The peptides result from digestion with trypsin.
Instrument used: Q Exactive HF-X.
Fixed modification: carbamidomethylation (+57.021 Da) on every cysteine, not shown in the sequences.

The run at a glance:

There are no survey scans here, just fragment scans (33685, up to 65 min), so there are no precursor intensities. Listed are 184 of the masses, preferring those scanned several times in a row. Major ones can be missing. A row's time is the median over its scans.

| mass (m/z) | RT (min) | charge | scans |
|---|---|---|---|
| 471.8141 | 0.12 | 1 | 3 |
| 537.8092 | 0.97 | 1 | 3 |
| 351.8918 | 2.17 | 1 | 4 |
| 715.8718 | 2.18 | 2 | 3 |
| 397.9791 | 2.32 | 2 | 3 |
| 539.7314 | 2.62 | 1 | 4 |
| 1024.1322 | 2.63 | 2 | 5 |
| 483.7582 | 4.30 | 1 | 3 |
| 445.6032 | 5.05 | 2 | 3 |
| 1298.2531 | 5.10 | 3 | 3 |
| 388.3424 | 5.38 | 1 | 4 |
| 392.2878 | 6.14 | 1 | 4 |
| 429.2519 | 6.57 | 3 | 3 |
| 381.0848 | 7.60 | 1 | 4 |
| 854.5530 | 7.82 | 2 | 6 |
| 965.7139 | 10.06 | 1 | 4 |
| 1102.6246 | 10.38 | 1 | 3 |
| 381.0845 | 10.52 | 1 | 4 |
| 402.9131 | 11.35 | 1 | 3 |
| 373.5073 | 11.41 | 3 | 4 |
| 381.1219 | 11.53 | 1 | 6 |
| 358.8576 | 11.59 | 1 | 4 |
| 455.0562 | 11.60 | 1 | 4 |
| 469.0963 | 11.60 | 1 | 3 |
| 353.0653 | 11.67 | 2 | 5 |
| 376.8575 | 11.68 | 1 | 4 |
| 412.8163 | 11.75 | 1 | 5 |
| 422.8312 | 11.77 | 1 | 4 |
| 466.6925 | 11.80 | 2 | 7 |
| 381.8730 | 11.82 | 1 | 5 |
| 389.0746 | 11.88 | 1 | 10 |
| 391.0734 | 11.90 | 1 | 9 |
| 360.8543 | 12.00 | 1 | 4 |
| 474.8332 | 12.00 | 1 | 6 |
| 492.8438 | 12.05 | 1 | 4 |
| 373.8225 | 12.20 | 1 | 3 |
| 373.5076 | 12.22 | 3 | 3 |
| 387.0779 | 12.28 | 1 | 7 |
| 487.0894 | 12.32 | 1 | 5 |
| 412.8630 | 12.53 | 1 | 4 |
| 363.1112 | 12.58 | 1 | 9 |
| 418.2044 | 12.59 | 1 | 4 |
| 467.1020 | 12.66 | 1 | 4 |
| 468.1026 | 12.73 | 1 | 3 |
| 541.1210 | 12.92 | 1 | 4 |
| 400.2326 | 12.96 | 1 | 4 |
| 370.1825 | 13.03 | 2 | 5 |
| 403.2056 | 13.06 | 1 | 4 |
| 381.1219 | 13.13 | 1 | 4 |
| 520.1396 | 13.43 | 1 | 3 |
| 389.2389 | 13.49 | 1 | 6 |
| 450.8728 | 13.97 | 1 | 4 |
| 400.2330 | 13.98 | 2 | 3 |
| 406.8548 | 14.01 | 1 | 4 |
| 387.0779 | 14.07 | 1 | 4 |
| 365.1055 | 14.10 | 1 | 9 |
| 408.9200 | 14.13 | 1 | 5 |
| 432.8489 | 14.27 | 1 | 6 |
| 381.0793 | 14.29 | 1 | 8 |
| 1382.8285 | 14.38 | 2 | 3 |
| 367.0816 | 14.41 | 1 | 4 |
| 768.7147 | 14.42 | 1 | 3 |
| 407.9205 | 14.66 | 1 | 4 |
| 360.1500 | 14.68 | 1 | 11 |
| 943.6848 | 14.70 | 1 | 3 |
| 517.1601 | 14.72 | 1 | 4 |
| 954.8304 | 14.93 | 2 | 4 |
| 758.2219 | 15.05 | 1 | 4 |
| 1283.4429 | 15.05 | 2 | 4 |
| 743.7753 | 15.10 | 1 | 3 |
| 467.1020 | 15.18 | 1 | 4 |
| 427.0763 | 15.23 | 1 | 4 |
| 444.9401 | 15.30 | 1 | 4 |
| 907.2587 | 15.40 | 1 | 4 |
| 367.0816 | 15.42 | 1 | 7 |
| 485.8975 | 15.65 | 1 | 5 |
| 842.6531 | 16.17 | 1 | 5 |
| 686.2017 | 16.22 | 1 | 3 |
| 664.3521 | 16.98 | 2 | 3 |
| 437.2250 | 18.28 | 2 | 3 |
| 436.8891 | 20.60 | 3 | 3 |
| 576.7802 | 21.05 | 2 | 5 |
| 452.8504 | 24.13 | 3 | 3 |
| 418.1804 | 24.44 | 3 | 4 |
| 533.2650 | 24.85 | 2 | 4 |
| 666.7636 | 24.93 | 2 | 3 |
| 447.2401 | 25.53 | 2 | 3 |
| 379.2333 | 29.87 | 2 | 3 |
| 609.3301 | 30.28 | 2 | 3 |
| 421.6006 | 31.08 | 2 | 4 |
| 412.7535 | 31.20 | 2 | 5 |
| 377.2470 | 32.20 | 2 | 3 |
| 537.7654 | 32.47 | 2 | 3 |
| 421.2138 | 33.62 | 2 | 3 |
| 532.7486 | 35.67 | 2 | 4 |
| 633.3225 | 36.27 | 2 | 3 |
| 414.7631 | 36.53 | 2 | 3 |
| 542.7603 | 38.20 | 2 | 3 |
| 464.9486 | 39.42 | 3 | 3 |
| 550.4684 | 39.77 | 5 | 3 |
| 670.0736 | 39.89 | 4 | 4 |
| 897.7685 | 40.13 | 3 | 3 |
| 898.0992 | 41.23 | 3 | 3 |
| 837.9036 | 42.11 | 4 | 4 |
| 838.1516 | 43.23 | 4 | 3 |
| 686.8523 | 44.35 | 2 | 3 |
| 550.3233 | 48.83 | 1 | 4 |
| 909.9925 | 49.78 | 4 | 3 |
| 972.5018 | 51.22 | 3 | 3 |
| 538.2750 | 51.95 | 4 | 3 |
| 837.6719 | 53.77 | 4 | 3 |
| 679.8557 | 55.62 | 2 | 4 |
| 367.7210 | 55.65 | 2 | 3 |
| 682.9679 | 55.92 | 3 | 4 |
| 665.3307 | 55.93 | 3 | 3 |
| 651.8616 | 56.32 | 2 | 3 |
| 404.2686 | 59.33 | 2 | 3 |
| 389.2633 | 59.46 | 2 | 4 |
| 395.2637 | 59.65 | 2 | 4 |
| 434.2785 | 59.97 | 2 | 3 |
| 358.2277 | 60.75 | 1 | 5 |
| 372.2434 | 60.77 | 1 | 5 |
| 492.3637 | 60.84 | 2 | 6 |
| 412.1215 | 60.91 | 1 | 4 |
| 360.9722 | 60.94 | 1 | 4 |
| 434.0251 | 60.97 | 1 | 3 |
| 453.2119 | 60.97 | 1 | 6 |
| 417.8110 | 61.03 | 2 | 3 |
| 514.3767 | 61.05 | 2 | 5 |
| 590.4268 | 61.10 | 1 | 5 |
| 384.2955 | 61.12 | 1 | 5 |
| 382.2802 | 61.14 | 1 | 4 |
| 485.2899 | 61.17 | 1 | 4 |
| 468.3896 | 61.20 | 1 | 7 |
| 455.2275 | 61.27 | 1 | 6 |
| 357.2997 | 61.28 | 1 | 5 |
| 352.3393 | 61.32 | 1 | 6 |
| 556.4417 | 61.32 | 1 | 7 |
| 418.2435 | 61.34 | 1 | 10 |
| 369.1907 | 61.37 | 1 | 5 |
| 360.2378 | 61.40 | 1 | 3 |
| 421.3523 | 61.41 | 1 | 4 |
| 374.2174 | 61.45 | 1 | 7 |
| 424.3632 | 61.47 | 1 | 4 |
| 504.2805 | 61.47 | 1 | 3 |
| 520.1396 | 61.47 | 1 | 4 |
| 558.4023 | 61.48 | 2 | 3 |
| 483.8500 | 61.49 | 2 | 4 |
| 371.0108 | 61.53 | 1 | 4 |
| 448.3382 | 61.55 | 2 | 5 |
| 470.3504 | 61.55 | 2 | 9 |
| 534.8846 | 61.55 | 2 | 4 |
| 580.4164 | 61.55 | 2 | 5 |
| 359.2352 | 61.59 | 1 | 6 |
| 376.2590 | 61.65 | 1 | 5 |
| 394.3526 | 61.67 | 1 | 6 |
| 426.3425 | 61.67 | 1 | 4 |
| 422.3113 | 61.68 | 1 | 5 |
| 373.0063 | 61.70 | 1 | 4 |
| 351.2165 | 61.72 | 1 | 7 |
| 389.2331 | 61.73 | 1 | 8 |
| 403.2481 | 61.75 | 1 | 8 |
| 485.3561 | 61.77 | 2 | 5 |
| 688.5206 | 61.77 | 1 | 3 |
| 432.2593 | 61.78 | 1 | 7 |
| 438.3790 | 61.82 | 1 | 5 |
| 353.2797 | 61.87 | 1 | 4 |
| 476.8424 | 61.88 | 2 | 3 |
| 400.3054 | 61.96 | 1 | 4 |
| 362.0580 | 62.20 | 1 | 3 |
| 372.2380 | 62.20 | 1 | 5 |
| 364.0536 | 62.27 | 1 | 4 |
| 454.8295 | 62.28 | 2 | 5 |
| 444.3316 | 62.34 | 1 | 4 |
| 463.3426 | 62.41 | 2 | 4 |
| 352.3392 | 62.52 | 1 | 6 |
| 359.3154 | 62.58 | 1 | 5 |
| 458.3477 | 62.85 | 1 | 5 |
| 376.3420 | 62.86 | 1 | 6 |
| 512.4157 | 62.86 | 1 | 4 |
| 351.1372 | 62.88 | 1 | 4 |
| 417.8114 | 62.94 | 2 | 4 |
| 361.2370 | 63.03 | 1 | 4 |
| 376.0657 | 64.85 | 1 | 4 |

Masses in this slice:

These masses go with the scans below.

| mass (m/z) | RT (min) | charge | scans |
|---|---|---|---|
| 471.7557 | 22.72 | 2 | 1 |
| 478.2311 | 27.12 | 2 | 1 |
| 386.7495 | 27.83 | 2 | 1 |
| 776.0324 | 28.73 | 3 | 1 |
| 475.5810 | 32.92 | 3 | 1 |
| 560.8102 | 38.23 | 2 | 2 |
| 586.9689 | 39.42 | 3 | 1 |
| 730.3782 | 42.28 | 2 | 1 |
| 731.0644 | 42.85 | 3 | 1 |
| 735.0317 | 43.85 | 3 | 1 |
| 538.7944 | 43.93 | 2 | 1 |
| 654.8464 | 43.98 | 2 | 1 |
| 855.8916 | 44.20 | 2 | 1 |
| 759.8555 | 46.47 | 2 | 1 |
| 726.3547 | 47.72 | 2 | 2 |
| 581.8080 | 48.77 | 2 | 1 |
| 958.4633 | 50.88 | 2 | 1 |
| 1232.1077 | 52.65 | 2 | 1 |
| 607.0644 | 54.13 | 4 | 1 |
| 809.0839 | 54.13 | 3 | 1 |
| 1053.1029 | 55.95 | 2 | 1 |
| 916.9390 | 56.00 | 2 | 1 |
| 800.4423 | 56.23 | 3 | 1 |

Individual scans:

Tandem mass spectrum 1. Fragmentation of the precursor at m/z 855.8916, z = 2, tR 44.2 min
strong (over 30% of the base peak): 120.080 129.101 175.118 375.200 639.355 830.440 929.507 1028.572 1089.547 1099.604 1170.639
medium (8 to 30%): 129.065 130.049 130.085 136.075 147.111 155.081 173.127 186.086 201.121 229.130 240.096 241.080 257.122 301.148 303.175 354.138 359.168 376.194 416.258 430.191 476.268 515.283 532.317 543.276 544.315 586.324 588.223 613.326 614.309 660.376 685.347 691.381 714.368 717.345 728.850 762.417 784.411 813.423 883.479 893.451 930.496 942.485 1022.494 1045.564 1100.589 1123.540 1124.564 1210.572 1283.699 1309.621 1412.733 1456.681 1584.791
Match: (+42.01)-SEQNSTEMAFQIQR
Estimated confidence: 99%
Fragment assignments: [(175.118, "y1"), (303.175, "y2"), (416.258, "y3"), (544.315, "y4"), (691.381, "y5"), (762.417, "y6"), (893.451, "y7"), (1022.494, "y8"), (1123.540, "y9"), (1210.572, "y10"), (130.049, "b1"), (588.223, "b5"), (241.080, "b2-H2O"), (120.080, "imm. F")]

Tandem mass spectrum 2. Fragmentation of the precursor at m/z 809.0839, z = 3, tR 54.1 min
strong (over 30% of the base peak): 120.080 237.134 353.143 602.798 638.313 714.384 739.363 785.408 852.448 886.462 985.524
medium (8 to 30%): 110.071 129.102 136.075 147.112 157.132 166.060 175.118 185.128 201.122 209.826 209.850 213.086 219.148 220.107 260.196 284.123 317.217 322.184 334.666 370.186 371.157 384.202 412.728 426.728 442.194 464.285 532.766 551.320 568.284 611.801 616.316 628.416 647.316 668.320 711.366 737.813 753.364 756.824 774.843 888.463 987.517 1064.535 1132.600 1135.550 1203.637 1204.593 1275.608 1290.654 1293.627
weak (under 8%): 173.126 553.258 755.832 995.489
Match: VHFFHALPDASAFVTAYSFGIK
Estimated confidence: 50%
Other contenders: VHFFHALPDASAFVTAYSFGLK (50%)
Fragment assignments (first sequence): [(147.112, "y1"), (260.196, "y2"), (317.217, "y3"), (464.285, "y4"), (551.320, "y5"), (714.384, "y6"), (785.408, "y7"), (886.462, "y8"), (985.524, "y9"), (1132.600, "y10"), (1203.637, "y11"), (1290.654, "y12"), (237.134, "b2"), (384.202, "b3"), (668.320, "b5"), (334.666, "b5++"), (739.363, "b6"), (370.186, "b6++"), (852.448, "b7"), (426.728, "b7++"), (1064.535, "b9"), (532.766, "b9++"), (1135.550, "b10"), (568.284, "b10++"), (611.801, "b11++"), (1293.627, "b12"), (647.316, "b12++"), (129.102, "y1-H2O"), (1204.593, "b11-H2O"), (602.798, "b11-H2O++"), (1275.608, "b12-H2O"), (638.313, "b12-H2O++"), (711.366, "a6"), (157.132, "internal AL-CO"), (173.126, "internal VT-CO"), (185.128, "internal AL"), (201.122, "internal VT"), (213.086, "internal PD"), (284.123, "internal PDA"), (322.184, "internal HAL"), (371.157, "internal PDAS"), (442.194, "internal PDASA"), (110.071, "imm. H"), (120.080, "imm. F"), (136.075, "imm. Y")]

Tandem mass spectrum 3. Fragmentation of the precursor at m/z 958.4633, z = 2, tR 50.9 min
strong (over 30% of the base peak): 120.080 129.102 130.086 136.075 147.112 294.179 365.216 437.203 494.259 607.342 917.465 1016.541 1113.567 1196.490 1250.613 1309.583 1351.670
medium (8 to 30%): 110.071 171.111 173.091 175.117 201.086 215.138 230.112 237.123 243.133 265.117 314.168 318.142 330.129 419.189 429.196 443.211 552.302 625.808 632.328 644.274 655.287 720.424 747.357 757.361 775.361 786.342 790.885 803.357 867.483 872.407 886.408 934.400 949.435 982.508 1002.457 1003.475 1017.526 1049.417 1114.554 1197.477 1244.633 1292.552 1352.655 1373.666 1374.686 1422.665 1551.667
Match: no confident match

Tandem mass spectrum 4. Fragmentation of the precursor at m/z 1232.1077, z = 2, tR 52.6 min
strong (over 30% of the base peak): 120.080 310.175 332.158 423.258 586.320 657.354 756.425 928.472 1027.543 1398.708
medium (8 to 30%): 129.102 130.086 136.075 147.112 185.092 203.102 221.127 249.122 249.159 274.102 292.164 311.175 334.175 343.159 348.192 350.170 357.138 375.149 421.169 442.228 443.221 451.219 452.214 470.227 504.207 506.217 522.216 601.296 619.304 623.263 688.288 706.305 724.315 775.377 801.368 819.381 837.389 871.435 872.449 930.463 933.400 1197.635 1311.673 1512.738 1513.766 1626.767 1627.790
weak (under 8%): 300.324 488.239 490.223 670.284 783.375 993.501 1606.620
Match: TTFTGDTLNNSNGLVGDVAYLYK
Estimated confidence: 99%
Fragment assignments: [(147.112, "y1"), (310.175, "y2"), (423.258, "y3"), (586.320, "y4"), (657.354, "y5"), (756.425, "y6"), (871.435, "y7"), (928.472, "y8"), (1027.543, "y9"), (1197.635, "y11"), (1311.673, "y12"), (1398.708, "y13"), (1512.738, "y14"), (203.102, "b2"), (350.170, "b3"), (451.219, "b4"), (623.263, "b6"), (724.315, "b7"), (837.389, "b8"), (129.102, "y1-H2O"), (130.086, "y1-NH3"), (292.164, "y2-H2O"), (185.092, "b2-H2O"), (332.158, "b3-H2O"), (490.223, "b5-H2O"), (706.305, "b7-H2O"), (819.381, "b8-H2O"), (221.127, "internal TF-CO"), (249.122, "internal TF"), (274.102, "internal TGD"), (334.175, "internal VAY"), (343.159, "internal GDVA"), (348.192, "internal AYL"), (375.149, "internal TGDT"), (421.169, "internal FTGD"), (443.221, "internal TLNN"), (120.080, "imm. F"), (136.075, "imm. Y")]

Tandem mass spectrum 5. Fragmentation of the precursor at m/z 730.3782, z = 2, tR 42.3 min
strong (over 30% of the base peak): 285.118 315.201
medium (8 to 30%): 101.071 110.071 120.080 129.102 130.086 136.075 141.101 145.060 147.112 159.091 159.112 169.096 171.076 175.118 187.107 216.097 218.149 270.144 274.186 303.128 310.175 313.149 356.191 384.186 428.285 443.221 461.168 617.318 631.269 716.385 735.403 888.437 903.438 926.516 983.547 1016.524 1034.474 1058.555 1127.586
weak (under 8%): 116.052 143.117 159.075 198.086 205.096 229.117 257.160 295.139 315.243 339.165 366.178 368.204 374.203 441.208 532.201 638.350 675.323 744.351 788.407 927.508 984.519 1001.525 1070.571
Match: SGASVGIDDMVIPAK
Estimated confidence: 99%
Fragment assignments: [(147.112, "y1"), (218.149, "y2"), (315.201, "y3"), (428.285, "y4"), (888.437, "y8"), (1001.525, "y9"), (1058.555, "y10"), (145.060, "b2"), (216.097, "b3"), (303.128, "b4"), (129.102, "y1-H2O"), (130.086, "y1-NH3"), (198.086, "b3-H2O"), (285.118, "b4-H2O"), (384.186, "b5-H2O"), (441.208, "b6-H2O"), (141.101, "internal PA-CO"), (159.075, "internal AS"), (159.112, "internal SV-CO"), (169.096, "internal PA"), (187.107, "internal SV"), (229.117, "internal ID"), (461.168, "internal DDMV")]

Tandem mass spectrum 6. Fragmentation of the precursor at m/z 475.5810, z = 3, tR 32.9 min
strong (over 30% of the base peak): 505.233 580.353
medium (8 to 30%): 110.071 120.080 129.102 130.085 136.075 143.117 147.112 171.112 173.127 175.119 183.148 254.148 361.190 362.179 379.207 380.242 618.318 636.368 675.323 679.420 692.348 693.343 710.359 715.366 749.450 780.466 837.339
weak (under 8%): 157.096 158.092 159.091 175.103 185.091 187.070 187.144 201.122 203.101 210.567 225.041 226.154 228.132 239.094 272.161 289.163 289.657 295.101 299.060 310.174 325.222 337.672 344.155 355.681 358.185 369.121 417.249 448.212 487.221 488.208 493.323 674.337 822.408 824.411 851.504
Match: QLHPFSPIGSGER
Estimated confidence: 99%
Fragment assignments: [(175.119, "y1"), (448.212, "y4"), (505.233, "y5"), (618.318, "y6"), (715.366, "y7"), (358.185, "y7++"), (379.207, "b3"), (710.359, "b6"), (355.681, "b6++"), (158.092, "y1-NH3"), (344.155, "y3-NH3"), (487.221, "y5-H2O"), (488.208, "y5-NH3"), (361.190, "b3-H2O"), (362.179, "b3-NH3"), (692.348, "b6-H2O"), (693.343, "b6-NH3"), (143.117, "internal IG-CO"), (157.096, "internal SP-CO"), (171.112, "internal IG"), (185.091, "internal SP"), (187.070, "internal GE"), (110.071, "imm. H"), (120.080, "imm. F")]

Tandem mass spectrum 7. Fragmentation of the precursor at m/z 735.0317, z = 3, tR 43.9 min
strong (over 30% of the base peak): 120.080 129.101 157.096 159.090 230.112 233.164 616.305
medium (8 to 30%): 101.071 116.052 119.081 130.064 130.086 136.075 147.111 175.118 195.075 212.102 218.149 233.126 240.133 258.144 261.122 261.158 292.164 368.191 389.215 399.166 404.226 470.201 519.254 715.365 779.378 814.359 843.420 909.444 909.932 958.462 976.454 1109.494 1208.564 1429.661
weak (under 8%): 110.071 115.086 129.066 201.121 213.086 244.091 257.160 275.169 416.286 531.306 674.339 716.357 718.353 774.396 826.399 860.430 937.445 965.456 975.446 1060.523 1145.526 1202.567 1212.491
Match: GVTQPYKPSTWDQVPDWAK
Estimated confidence: 99%
Fragment assignments: [(147.111, "y1"), (218.149, "y2"), (404.226, "y3"), (519.254, "y4"), (616.305, "y5"), (715.365, "y6"), (843.420, "y7"), (958.462, "y8"), (1429.661, "y12"), (779.378, "y13++"), (909.444, "y15++"), (157.096, "b2"), (258.144, "b3"), (774.396, "b7"), (130.086, "y1-NH3"), (201.121, "y2-NH3"), (826.399, "y7-NH3"), (240.133, "b3-H2O"), (368.191, "b4-H2O"), (129.101, "a2"), (212.102, "internal TQ-H2O"), (213.086, "internal PD"), (230.112, "internal TQ"), (233.126, "internal PY-CO"), (244.091, "internal DQ"), (261.122, "internal PY"), (292.164, "internal YK"), (389.215, "internal PYK"), (399.166, "internal PDW"), (470.201, "internal PDWA"), (101.071, "imm. Q"), (136.075, "imm. Y"), (159.090, "imm. W")]

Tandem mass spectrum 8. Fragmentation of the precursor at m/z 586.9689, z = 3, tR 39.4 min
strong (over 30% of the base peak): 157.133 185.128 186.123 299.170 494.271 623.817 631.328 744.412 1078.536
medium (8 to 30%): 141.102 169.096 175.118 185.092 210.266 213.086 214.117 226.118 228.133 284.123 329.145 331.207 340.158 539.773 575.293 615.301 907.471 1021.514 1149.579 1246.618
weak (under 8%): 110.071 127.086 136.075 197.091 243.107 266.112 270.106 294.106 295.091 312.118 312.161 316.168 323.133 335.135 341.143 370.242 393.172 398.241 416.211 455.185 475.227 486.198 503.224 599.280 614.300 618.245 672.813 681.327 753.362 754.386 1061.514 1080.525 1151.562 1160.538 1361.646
Match: ALNVDPAGNYIHYGVR
Estimated confidence: 99%
Fragment assignments: [(175.118, "y1"), (331.207, "y3"), (494.271, "y4"), (631.328, "y5"), (316.168, "y5++"), (744.412, "y6"), (907.471, "y7"), (1021.514, "y8"), (1078.536, "y9"), (539.773, "y9++"), (1149.579, "y10"), (575.293, "y10++"), (1246.618, "y11"), (623.817, "y11++"), (1361.646, "y12"), (681.327, "y12++"), (185.128, "b2"), (299.170, "b3"), (398.241, "b4"), (614.300, "y5-NH3"), (1061.514, "y9-NH3"), (615.301, "y11-NH3++"), (672.813, "y12-NH3++"), (157.133, "a2"), (370.242, "a4"), (141.102, "internal PA-CO"), (169.096, "internal PA"), (185.092, "internal DP-CO"), (186.123, "internal NV-CO"), (213.086, "internal DP"), (214.117, "internal NV"), (226.118, "internal PAG"), (228.133, "internal LN"), (243.107, "internal AGN"), (284.123, "internal DPA"), (329.145, "internal NVD"), (335.135, "internal GNY"), (340.158, "internal PAGN"), (341.143, "internal DPAG"), (503.224, "internal PAGNY"), (110.071, "imm. H"), (136.075, "imm. Y")]

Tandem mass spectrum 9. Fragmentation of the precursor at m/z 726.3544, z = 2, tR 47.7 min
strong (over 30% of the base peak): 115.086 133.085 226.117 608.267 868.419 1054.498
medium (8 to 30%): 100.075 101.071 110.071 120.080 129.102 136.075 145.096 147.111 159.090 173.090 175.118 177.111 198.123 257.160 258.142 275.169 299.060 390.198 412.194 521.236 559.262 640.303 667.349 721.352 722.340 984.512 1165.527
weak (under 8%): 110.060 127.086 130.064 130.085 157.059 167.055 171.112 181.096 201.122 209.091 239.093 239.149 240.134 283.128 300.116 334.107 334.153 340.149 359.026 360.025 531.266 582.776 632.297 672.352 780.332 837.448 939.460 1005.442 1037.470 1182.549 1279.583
Match: ATPQWFISMDQK
Estimated confidence: 99%
Fragment assignments: [(147.111, "y1"), (275.169, "y2"), (390.198, "y3"), (521.236, "y4"), (608.267, "y5"), (721.352, "y6"), (868.419, "y7"), (1054.498, "y8"), (1182.549, "y9"), (640.303, "y10++"), (173.090, "b2"), (129.102, "y1-H2O"), (130.085, "y1-NH3"), (257.160, "y2-H2O"), (258.142, "y2-NH3"), (1037.470, "y8-NH3"), (1165.527, "y9-NH3"), (582.776, "y9-H2O++"), (145.096, "a2"), (198.123, "internal PQ-CO"), (201.122, "internal IS"), (226.117, "internal PQ"), (334.107, "internal SMD"), (334.153, "internal WF"), (412.194, "internal PQW"), (559.262, "internal PQWF"), (101.071, "imm. Q"), (120.080, "imm. F"), (159.090, "imm. W")]

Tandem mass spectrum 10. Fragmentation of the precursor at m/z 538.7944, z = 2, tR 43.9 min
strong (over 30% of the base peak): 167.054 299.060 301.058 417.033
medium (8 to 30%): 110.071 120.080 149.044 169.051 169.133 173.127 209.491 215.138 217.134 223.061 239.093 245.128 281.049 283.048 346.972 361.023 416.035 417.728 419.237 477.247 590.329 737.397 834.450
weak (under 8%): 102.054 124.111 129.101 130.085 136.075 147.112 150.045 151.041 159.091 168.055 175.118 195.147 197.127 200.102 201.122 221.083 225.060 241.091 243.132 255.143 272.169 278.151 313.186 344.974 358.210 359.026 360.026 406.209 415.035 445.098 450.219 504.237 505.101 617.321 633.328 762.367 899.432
Match: LEPFLAQMK
Estimated confidence: 99%
Fragment assignments: [(147.112, "y1"), (278.151, "y2"), (406.209, "y3"), (477.247, "y4"), (590.329, "y5"), (737.397, "y6"), (834.450, "y7"), (417.728, "y7++"), (243.132, "b2"), (129.101, "y1-H2O"), (130.085, "y1-NH3"), (215.138, "a2"), (102.054, "imm. E"), (120.080, "imm. F")]

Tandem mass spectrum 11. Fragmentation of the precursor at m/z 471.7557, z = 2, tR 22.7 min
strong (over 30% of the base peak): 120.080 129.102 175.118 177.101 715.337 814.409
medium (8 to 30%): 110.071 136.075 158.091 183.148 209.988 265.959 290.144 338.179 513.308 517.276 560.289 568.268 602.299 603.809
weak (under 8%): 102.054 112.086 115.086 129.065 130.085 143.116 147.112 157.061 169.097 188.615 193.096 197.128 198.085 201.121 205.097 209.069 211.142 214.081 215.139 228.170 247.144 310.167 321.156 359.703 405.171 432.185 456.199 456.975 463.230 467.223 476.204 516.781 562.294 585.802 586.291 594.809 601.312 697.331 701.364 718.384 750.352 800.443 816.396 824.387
Match: KVFTEYR
Estimated confidence: 99%
Fragment assignments: [(175.118, "y1"), (338.179, "y2"), (467.223, "y3"), (568.268, "y4"), (715.337, "y5"), (814.409, "y6"), (228.170, "b2"), (158.091, "y1-NH3"), (321.156, "y2-NH3"), (697.331, "y5-H2O"), (211.142, "b2-NH3"), (247.144, "internal VF"), (102.054, "imm. E"), (112.086, "imm. R-NH3"), (120.080, "imm. F"), (136.075, "imm. Y")]

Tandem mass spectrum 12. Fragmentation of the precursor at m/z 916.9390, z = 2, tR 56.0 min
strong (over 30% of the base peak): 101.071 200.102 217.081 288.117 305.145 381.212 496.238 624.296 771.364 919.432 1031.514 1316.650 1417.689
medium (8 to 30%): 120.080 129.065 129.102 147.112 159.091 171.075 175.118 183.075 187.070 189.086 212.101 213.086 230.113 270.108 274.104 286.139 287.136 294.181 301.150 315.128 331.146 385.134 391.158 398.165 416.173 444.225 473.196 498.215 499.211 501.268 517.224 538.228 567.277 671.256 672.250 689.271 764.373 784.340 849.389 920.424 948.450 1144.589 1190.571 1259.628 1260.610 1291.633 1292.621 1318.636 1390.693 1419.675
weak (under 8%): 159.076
Match: TDAQTGDILFFGADSFK
Estimated confidence: 99%
Fragment assignments: [(147.112, "y1"), (294.181, "y2"), (381.212, "y3"), (496.238, "y4"), (567.277, "y5"), (624.296, "y6"), (771.364, "y7"), (1031.514, "y9"), (1144.589, "y10"), (1259.628, "y11"), (1316.650, "y12"), (1417.689, "y13"), (217.081, "b2"), (288.117, "b3"), (416.173, "b4"), (517.224, "b5"), (689.271, "b7"), (129.102, "y1-H2O"), (764.373, "y14-H2O++"), (270.108, "b3-H2O"), (398.165, "b4-H2O"), (499.211, "b5-H2O"), (671.256, "b7-H2O"), (672.250, "b7-NH3"), (784.340, "b8-H2O"), (189.086, "a2"), (129.065, "internal GA"), (159.076, "internal TG"), (187.070, "internal DA"), (200.102, "internal AQ"), (212.101, "internal QT-H2O"), (230.113, "internal QT"), (274.104, "internal TGD"), (286.139, "internal GDI"), (287.136, "internal QTG"), (301.150, "internal AQT"), (315.128, "internal DAQ"), (391.158, "internal FGAD"), (101.071, "imm. Q"), (120.080, "imm. F")]

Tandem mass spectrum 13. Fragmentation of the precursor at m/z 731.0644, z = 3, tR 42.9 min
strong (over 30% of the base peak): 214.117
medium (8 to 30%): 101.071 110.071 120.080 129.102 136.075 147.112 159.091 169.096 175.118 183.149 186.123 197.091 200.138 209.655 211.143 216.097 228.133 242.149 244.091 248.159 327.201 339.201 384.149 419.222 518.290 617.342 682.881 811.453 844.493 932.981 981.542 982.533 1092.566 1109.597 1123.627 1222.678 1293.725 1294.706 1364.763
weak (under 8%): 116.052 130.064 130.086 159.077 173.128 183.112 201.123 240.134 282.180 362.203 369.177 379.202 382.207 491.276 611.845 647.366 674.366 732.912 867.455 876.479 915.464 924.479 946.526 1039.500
Match: VNINEGTVAAIQHINVVGNTK
Estimated confidence: 99%
Fragment assignments: [(147.112, "y1"), (248.159, "y2"), (362.203, "y3"), (419.222, "y4"), (518.290, "y5"), (844.493, "y8"), (981.542, "y9"), (491.276, "y9++"), (1109.597, "y10"), (1222.678, "y11"), (611.845, "y11++"), (1293.725, "y12"), (647.366, "y12++"), (1364.763, "y13"), (682.881, "y13++"), (811.453, "y16++"), (932.981, "y18++"), (214.117, "b2"), (327.201, "b3"), (129.102, "y1-H2O"), (130.086, "y1-NH3"), (1092.566, "y10-NH3"), (674.366, "y13-NH3++"), (867.455, "y17-NH3++"), (924.479, "y18-NH3++"), (197.091, "b2-NH3"), (186.123, "a2"), (159.077, "internal GT"), (173.128, "internal TV-CO"), (183.112, "internal TV-H2O"), (200.138, "internal NI-CO"), (201.123, "internal TV"), (216.097, "internal NT"), (228.133, "internal NI"), (242.149, "internal IQ"), (244.091, "internal NE"), (101.071, "imm. Q"), (110.071, "imm. H")]

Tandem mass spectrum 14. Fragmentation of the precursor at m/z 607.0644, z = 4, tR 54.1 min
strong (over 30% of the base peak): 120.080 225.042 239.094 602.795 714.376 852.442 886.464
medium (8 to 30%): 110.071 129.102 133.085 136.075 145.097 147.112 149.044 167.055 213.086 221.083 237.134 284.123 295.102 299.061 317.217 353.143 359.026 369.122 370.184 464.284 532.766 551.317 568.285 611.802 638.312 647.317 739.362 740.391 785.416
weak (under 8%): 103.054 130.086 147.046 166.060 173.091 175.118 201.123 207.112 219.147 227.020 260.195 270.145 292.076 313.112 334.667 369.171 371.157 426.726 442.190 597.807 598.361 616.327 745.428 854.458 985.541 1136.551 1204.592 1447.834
Match: VHFFHALPDASAFVTAYSFGIK
Estimated confidence: 50%
Other contenders: VHFFHALPDASAFVTAYSFGLK (50%)
Fragment assignments (first sequence): [(147.112, "y1"), (260.195, "y2"), (317.217, "y3"), (464.284, "y4"), (551.317, "y5"), (714.376, "y6"), (785.416, "y7"), (886.464, "y8"), (985.541, "y9"), (237.134, "b2"), (334.667, "b5++"), (739.362, "b6"), (370.184, "b6++"), (852.442, "b7"), (426.726, "b7++"), (532.766, "b9++"), (568.285, "b10++"), (611.802, "b11++"), (647.317, "b12++"), (129.102, "y1-H2O"), (130.086, "y1-NH3"), (1204.592, "b11-H2O"), (638.312, "b12-H2O++"), (602.795, "parent-NH3++++"), (145.097, "internal TA-CO"), (173.091, "internal TA"), (201.123, "internal VT"), (213.086, "internal PD"), (284.123, "internal PDA"), (371.157, "internal PDAS"), (442.190, "internal PDASA"), (110.071, "imm. H"), (120.080, "imm. F"), (136.075, "imm. Y")]

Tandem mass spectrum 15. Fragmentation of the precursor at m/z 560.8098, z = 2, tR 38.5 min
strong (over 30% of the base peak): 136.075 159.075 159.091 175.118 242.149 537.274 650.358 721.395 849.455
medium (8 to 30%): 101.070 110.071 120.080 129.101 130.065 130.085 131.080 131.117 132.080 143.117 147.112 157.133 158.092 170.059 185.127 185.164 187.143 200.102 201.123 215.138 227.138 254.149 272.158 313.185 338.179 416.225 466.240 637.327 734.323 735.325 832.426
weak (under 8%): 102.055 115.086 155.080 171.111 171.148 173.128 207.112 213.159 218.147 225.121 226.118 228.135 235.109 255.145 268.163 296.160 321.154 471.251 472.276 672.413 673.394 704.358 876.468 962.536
Match: SALQAIAQYR
Estimated confidence: 99%
Fragment assignments: [(175.118, "y1"), (338.179, "y2"), (466.240, "y3"), (537.274, "y4"), (650.358, "y5"), (721.395, "y6"), (849.455, "y7"), (962.536, "y8"), (159.075, "b2"), (272.158, "b3"), (471.251, "b5"), (158.092, "y1-NH3"), (321.154, "y2-NH3"), (832.426, "y7-NH3"), (254.149, "b3-H2O"), (131.080, "a2"), (157.133, "internal AL-CO"), (185.127, "internal AL"), (200.102, "internal QA"), (242.149, "internal LQ"), (313.185, "internal ALQ"), (101.070, "imm. Q"), (136.075, "imm. Y")]

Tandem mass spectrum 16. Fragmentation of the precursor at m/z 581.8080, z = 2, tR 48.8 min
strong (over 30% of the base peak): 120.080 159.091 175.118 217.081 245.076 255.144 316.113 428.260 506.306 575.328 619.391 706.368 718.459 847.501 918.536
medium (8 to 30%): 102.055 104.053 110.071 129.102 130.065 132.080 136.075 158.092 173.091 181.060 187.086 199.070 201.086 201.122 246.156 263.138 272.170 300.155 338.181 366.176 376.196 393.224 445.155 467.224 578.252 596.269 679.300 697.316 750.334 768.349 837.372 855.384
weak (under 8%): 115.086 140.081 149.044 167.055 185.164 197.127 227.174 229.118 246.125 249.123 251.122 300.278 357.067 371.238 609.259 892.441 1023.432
Match: DEAEVLIFAR
Estimated confidence: 99%
Fragment assignments: [(175.118, "y1"), (246.156, "y2"), (393.224, "y3"), (506.306, "y4"), (619.391, "y5"), (718.459, "y6"), (847.501, "y7"), (918.536, "y8"), (245.076, "b2"), (316.113, "b3"), (445.155, "b4"), (158.092, "y1-NH3"), (376.196, "y3-NH3"), (217.081, "a2"), (173.091, "internal EA-CO"), (201.086, "internal EA"), (201.122, "internal EV-CO"), (227.174, "internal LI"), (229.118, "internal EV"), (300.155, "internal AEV"), (102.055, "imm. E"), (120.080, "imm. F")]

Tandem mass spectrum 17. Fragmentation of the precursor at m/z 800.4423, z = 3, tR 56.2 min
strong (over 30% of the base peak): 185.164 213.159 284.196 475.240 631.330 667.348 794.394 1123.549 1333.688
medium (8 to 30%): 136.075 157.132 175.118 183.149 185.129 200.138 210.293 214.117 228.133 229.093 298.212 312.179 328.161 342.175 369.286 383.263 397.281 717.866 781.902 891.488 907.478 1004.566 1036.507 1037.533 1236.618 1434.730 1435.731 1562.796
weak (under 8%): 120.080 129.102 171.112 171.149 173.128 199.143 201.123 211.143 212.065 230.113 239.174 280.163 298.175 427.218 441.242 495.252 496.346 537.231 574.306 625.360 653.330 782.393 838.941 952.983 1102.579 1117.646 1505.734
Match: VIALVNNLGATPLSELYGVYHR
Estimated confidence: 99%
Fragment assignments: [(175.118, "y1"), (312.179, "y2"), (475.240, "y3"), (574.306, "y4"), (631.330, "y5"), (794.394, "y6"), (907.478, "y7"), (1036.507, "y8"), (1123.549, "y9"), (1236.618, "y10"), (1333.688, "y11"), (667.348, "y11++"), (1434.730, "y12"), (717.866, "y12++"), (1562.796, "y14"), (781.902, "y14++"), (213.159, "b2"), (284.196, "b3"), (397.281, "b4"), (496.346, "b5"), (185.164, "a2"), (369.286, "a4"), (157.132, "internal IA-CO"), (171.112, "internal LG"), (173.128, "internal LS-CO"), (183.149, "internal PL-CO"), (185.129, "internal IA"), (200.138, "internal NL-CO"), (201.123, "internal LS"), (211.143, "internal PL"), (214.117, "internal VN"), (228.133, "internal NL"), (229.093, "internal NN"), (230.113, "internal GAT"), (280.163, "internal PLS-H2O"), (298.175, "internal PLS"), (298.212, "internal IAL"), (328.161, "internal VNN"), (342.175, "internal NNL"), (427.218, "internal PLSE"), (441.242, "internal LVNN"), (136.075, "imm. Y"), (1435.731, "y12 M+1")]

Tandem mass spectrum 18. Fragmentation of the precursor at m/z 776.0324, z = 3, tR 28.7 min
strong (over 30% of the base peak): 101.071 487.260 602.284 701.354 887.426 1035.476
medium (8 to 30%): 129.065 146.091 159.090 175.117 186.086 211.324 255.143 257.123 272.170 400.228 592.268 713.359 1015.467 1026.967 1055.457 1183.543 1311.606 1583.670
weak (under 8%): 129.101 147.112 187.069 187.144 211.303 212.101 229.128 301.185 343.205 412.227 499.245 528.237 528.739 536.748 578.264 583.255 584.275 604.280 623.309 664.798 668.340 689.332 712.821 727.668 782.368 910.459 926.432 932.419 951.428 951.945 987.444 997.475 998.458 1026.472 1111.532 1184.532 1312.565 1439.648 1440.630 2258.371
Match: AGQPASRPESGSGEQWVDSGAPR
Estimated confidence: 99%
Fragment assignments: [(175.117, "y1"), (272.170, "y2"), (343.205, "y3"), (400.228, "y4"), (487.260, "y5"), (602.284, "y6"), (701.354, "y7"), (887.426, "y8"), (951.428, "y18++"), (1035.476, "y20++"), (129.065, "b2"), (257.123, "b3"), (668.340, "b7"), (1439.648, "b15"), (255.143, "y2-NH3"), (584.275, "y6-H2O"), (997.475, "y9-H2O"), (998.458, "y9-NH3"), (499.245, "y9-H2O++"), (1183.543, "y11-H2O"), (1184.532, "y11-NH3"), (592.268, "y11-H2O++"), (664.798, "y13-NH3++"), (1026.472, "y20-H2O++"), (1026.967, "y20-NH3++"), (583.255, "b13-NH3++"), (101.071, "a2"), (229.128, "a3"), (186.086, "internal GQ"), (187.069, "internal GE"), (412.227, "internal PASR"), (159.090, "imm. W")]

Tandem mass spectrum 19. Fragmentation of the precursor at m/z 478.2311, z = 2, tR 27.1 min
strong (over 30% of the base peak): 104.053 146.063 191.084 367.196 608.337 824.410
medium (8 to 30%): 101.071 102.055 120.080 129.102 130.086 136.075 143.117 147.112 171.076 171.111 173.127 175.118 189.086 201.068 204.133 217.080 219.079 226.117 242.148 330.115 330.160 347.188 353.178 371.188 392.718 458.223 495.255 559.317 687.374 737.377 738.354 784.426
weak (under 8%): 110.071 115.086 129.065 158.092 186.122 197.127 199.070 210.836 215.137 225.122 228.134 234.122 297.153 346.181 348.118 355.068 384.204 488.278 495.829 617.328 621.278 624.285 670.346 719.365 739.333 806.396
Match: MSELQYGK
Estimated confidence: 99%
Fragment assignments: [(147.112, "y1"), (204.133, "y2"), (367.196, "y3"), (495.255, "y4"), (608.337, "y5"), (737.377, "y6"), (824.410, "y7"), (219.079, "b2"), (348.118, "b3"), (129.102, "y1-H2O"), (130.086, "y1-NH3"), (186.122, "y2-H2O"), (719.365, "y6-H2O"), (806.396, "y7-H2O"), (201.068, "b2-H2O"), (191.084, "a2"), (189.086, "internal SE-CO"), (199.070, "internal SE-H2O"), (217.080, "internal SE"), (242.148, "internal LQ"), (353.178, "internal ELQ-H2O"), (371.188, "internal ELQ"), (458.223, "internal SELQ"), (101.071, "imm. Q"), (102.055, "imm. E"), (104.053, "imm. M"), (136.075, "imm. Y")]

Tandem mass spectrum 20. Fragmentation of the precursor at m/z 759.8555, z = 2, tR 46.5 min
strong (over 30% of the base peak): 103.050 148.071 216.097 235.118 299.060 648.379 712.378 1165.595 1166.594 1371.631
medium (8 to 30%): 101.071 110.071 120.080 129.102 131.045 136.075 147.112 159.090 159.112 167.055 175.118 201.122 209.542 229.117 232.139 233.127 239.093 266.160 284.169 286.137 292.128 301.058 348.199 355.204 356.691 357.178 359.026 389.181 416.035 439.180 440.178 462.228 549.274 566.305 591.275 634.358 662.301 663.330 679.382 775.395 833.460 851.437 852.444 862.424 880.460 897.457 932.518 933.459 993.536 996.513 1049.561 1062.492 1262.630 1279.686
Match: unidentified

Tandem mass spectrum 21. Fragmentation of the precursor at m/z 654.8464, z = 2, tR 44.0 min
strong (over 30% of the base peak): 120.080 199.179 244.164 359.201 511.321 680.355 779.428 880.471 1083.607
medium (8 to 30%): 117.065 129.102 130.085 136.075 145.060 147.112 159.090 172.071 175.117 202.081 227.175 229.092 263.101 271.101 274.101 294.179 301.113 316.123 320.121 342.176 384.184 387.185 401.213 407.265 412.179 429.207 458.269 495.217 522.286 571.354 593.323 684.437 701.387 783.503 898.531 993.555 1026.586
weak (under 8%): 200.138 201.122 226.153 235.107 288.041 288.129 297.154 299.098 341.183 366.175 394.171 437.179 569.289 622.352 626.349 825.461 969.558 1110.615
Match: SGGNLTVSADLFK
Estimated confidence: 99%
Fragment assignments: [(147.112, "y1"), (294.179, "y2"), (407.265, "y3"), (522.286, "y4"), (593.323, "y5"), (680.355, "y6"), (779.428, "y7"), (880.471, "y8"), (993.555, "y9"), (145.060, "b2"), (202.081, "b3"), (316.123, "b4"), (429.207, "b5"), (129.102, "y1-H2O"), (130.085, "y1-NH3"), (299.098, "b4-NH3"), (412.179, "b5-NH3"), (117.065, "a2"), (288.129, "a4"), (401.213, "a5"), (229.092, "internal GGN"), (274.101, "internal SAD"), (342.176, "internal GGNL"), (387.185, "internal SADL"), (120.080, "imm. F")]
Probably co-isolated: IIGGADVILVPSR, charge 2, m/z 655.40; its peaks: y1 175.117, b2 227.175, y3 359.201, y4 458.269, y5 571.354, b7 626.349, y6 684.437, y7 783.503, y8 898.531, y10 1026.586, y11 1083.607

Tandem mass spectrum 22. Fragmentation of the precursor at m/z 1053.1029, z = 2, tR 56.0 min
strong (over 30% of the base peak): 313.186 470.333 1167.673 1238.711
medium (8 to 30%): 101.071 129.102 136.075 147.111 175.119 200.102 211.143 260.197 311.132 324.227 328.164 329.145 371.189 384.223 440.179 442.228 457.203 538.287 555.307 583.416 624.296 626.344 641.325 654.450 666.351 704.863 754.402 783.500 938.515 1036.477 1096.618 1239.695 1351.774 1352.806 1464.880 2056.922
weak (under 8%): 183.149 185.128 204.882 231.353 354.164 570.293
Match: LAQAQELLAAGNAAEALPLLK
Estimated confidence: 99%
Fragment assignments: [(147.111, "y1"), (260.197, "y2"), (470.333, "y4"), (583.416, "y5"), (654.450, "y6"), (783.500, "y7"), (1096.618, "y11"), (1167.673, "y12"), (1238.711, "y13"), (1351.774, "y14"), (1464.880, "y15"), (185.128, "b2"), (313.186, "b3"), (384.223, "b4"), (641.325, "b6"), (754.402, "b7"), (938.515, "b9"), (129.102, "y1-H2O"), (624.296, "b6-NH3"), (183.149, "internal LP-CO"), (200.102, "internal AQ"), (211.143, "internal LP"), (311.132, "internal AQE-H2O"), (324.227, "internal LPL"), (329.145, "internal AQE"), (371.189, "internal QEL"), (442.228, "internal AQEL"), (457.203, "internal QAQE"), (101.071, "imm. Q")]

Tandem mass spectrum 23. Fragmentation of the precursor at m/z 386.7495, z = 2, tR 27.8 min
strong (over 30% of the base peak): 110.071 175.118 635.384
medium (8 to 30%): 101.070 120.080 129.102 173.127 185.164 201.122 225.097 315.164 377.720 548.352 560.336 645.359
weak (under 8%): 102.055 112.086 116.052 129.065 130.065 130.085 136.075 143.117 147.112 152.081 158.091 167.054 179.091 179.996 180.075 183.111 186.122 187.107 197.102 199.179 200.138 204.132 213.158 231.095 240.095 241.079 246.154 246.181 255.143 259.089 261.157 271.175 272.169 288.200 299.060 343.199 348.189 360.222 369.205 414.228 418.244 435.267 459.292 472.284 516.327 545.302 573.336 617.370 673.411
Match: VITVNVK
Estimated confidence: 85%
Other contenders: VLSLNVK (5%)
Fragment assignments (first sequence): [(147.112, "y1"), (246.181, "y2"), (360.222, "y3"), (459.292, "y4"), (560.336, "y5"), (213.158, "b2"), (129.102, "y1-H2O"), (130.085, "y1-NH3"), (343.199, "y3-NH3"), (185.164, "a2")]

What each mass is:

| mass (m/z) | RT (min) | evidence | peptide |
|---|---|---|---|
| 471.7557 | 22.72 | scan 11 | KVFTEYR |
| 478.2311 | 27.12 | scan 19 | MSELQYGK |
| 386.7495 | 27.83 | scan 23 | VITVNVK |
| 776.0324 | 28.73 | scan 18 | AGQPASRPESGSGEQWVDSGAPR |
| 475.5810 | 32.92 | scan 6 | QLHPFSPIGSGER |
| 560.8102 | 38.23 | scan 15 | SALQAIAQYR |
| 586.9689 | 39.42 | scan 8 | ALNVDPAGNYIHYGVR |
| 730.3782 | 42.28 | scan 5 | SGASVGIDDMVIPAK |
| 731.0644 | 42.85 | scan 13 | VNINEGTVAAIQHINVVGNTK |
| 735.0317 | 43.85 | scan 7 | GVTQPYKPSTWDQVPDWAK |
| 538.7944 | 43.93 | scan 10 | LEPFLAQMK |
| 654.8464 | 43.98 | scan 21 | SGGNLTVSADLFK |
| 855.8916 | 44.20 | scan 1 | (+42.01)-SEQNSTEMAFQIQR |
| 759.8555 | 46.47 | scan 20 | unassigned |
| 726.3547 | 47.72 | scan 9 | ATPQWFISMDQK |
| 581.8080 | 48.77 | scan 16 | DEAEVLIFAR |
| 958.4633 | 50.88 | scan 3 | unassigned |
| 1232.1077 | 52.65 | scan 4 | TTFTGDTLNNSNGLVGDVAYLYK |
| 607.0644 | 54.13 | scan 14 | VHFFHALPDASAFVTAYSFGIK (I or L uncertain) |
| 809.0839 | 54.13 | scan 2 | VHFFHALPDASAFVTAYSFGIK (I or L uncertain) |
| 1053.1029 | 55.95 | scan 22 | LAQAQELLAAGNAAEALPLLK |
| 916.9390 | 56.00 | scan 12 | TDAQTGDILFFGADSFK |
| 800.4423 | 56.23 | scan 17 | VIALVNNLGATPLSELYGVYHR |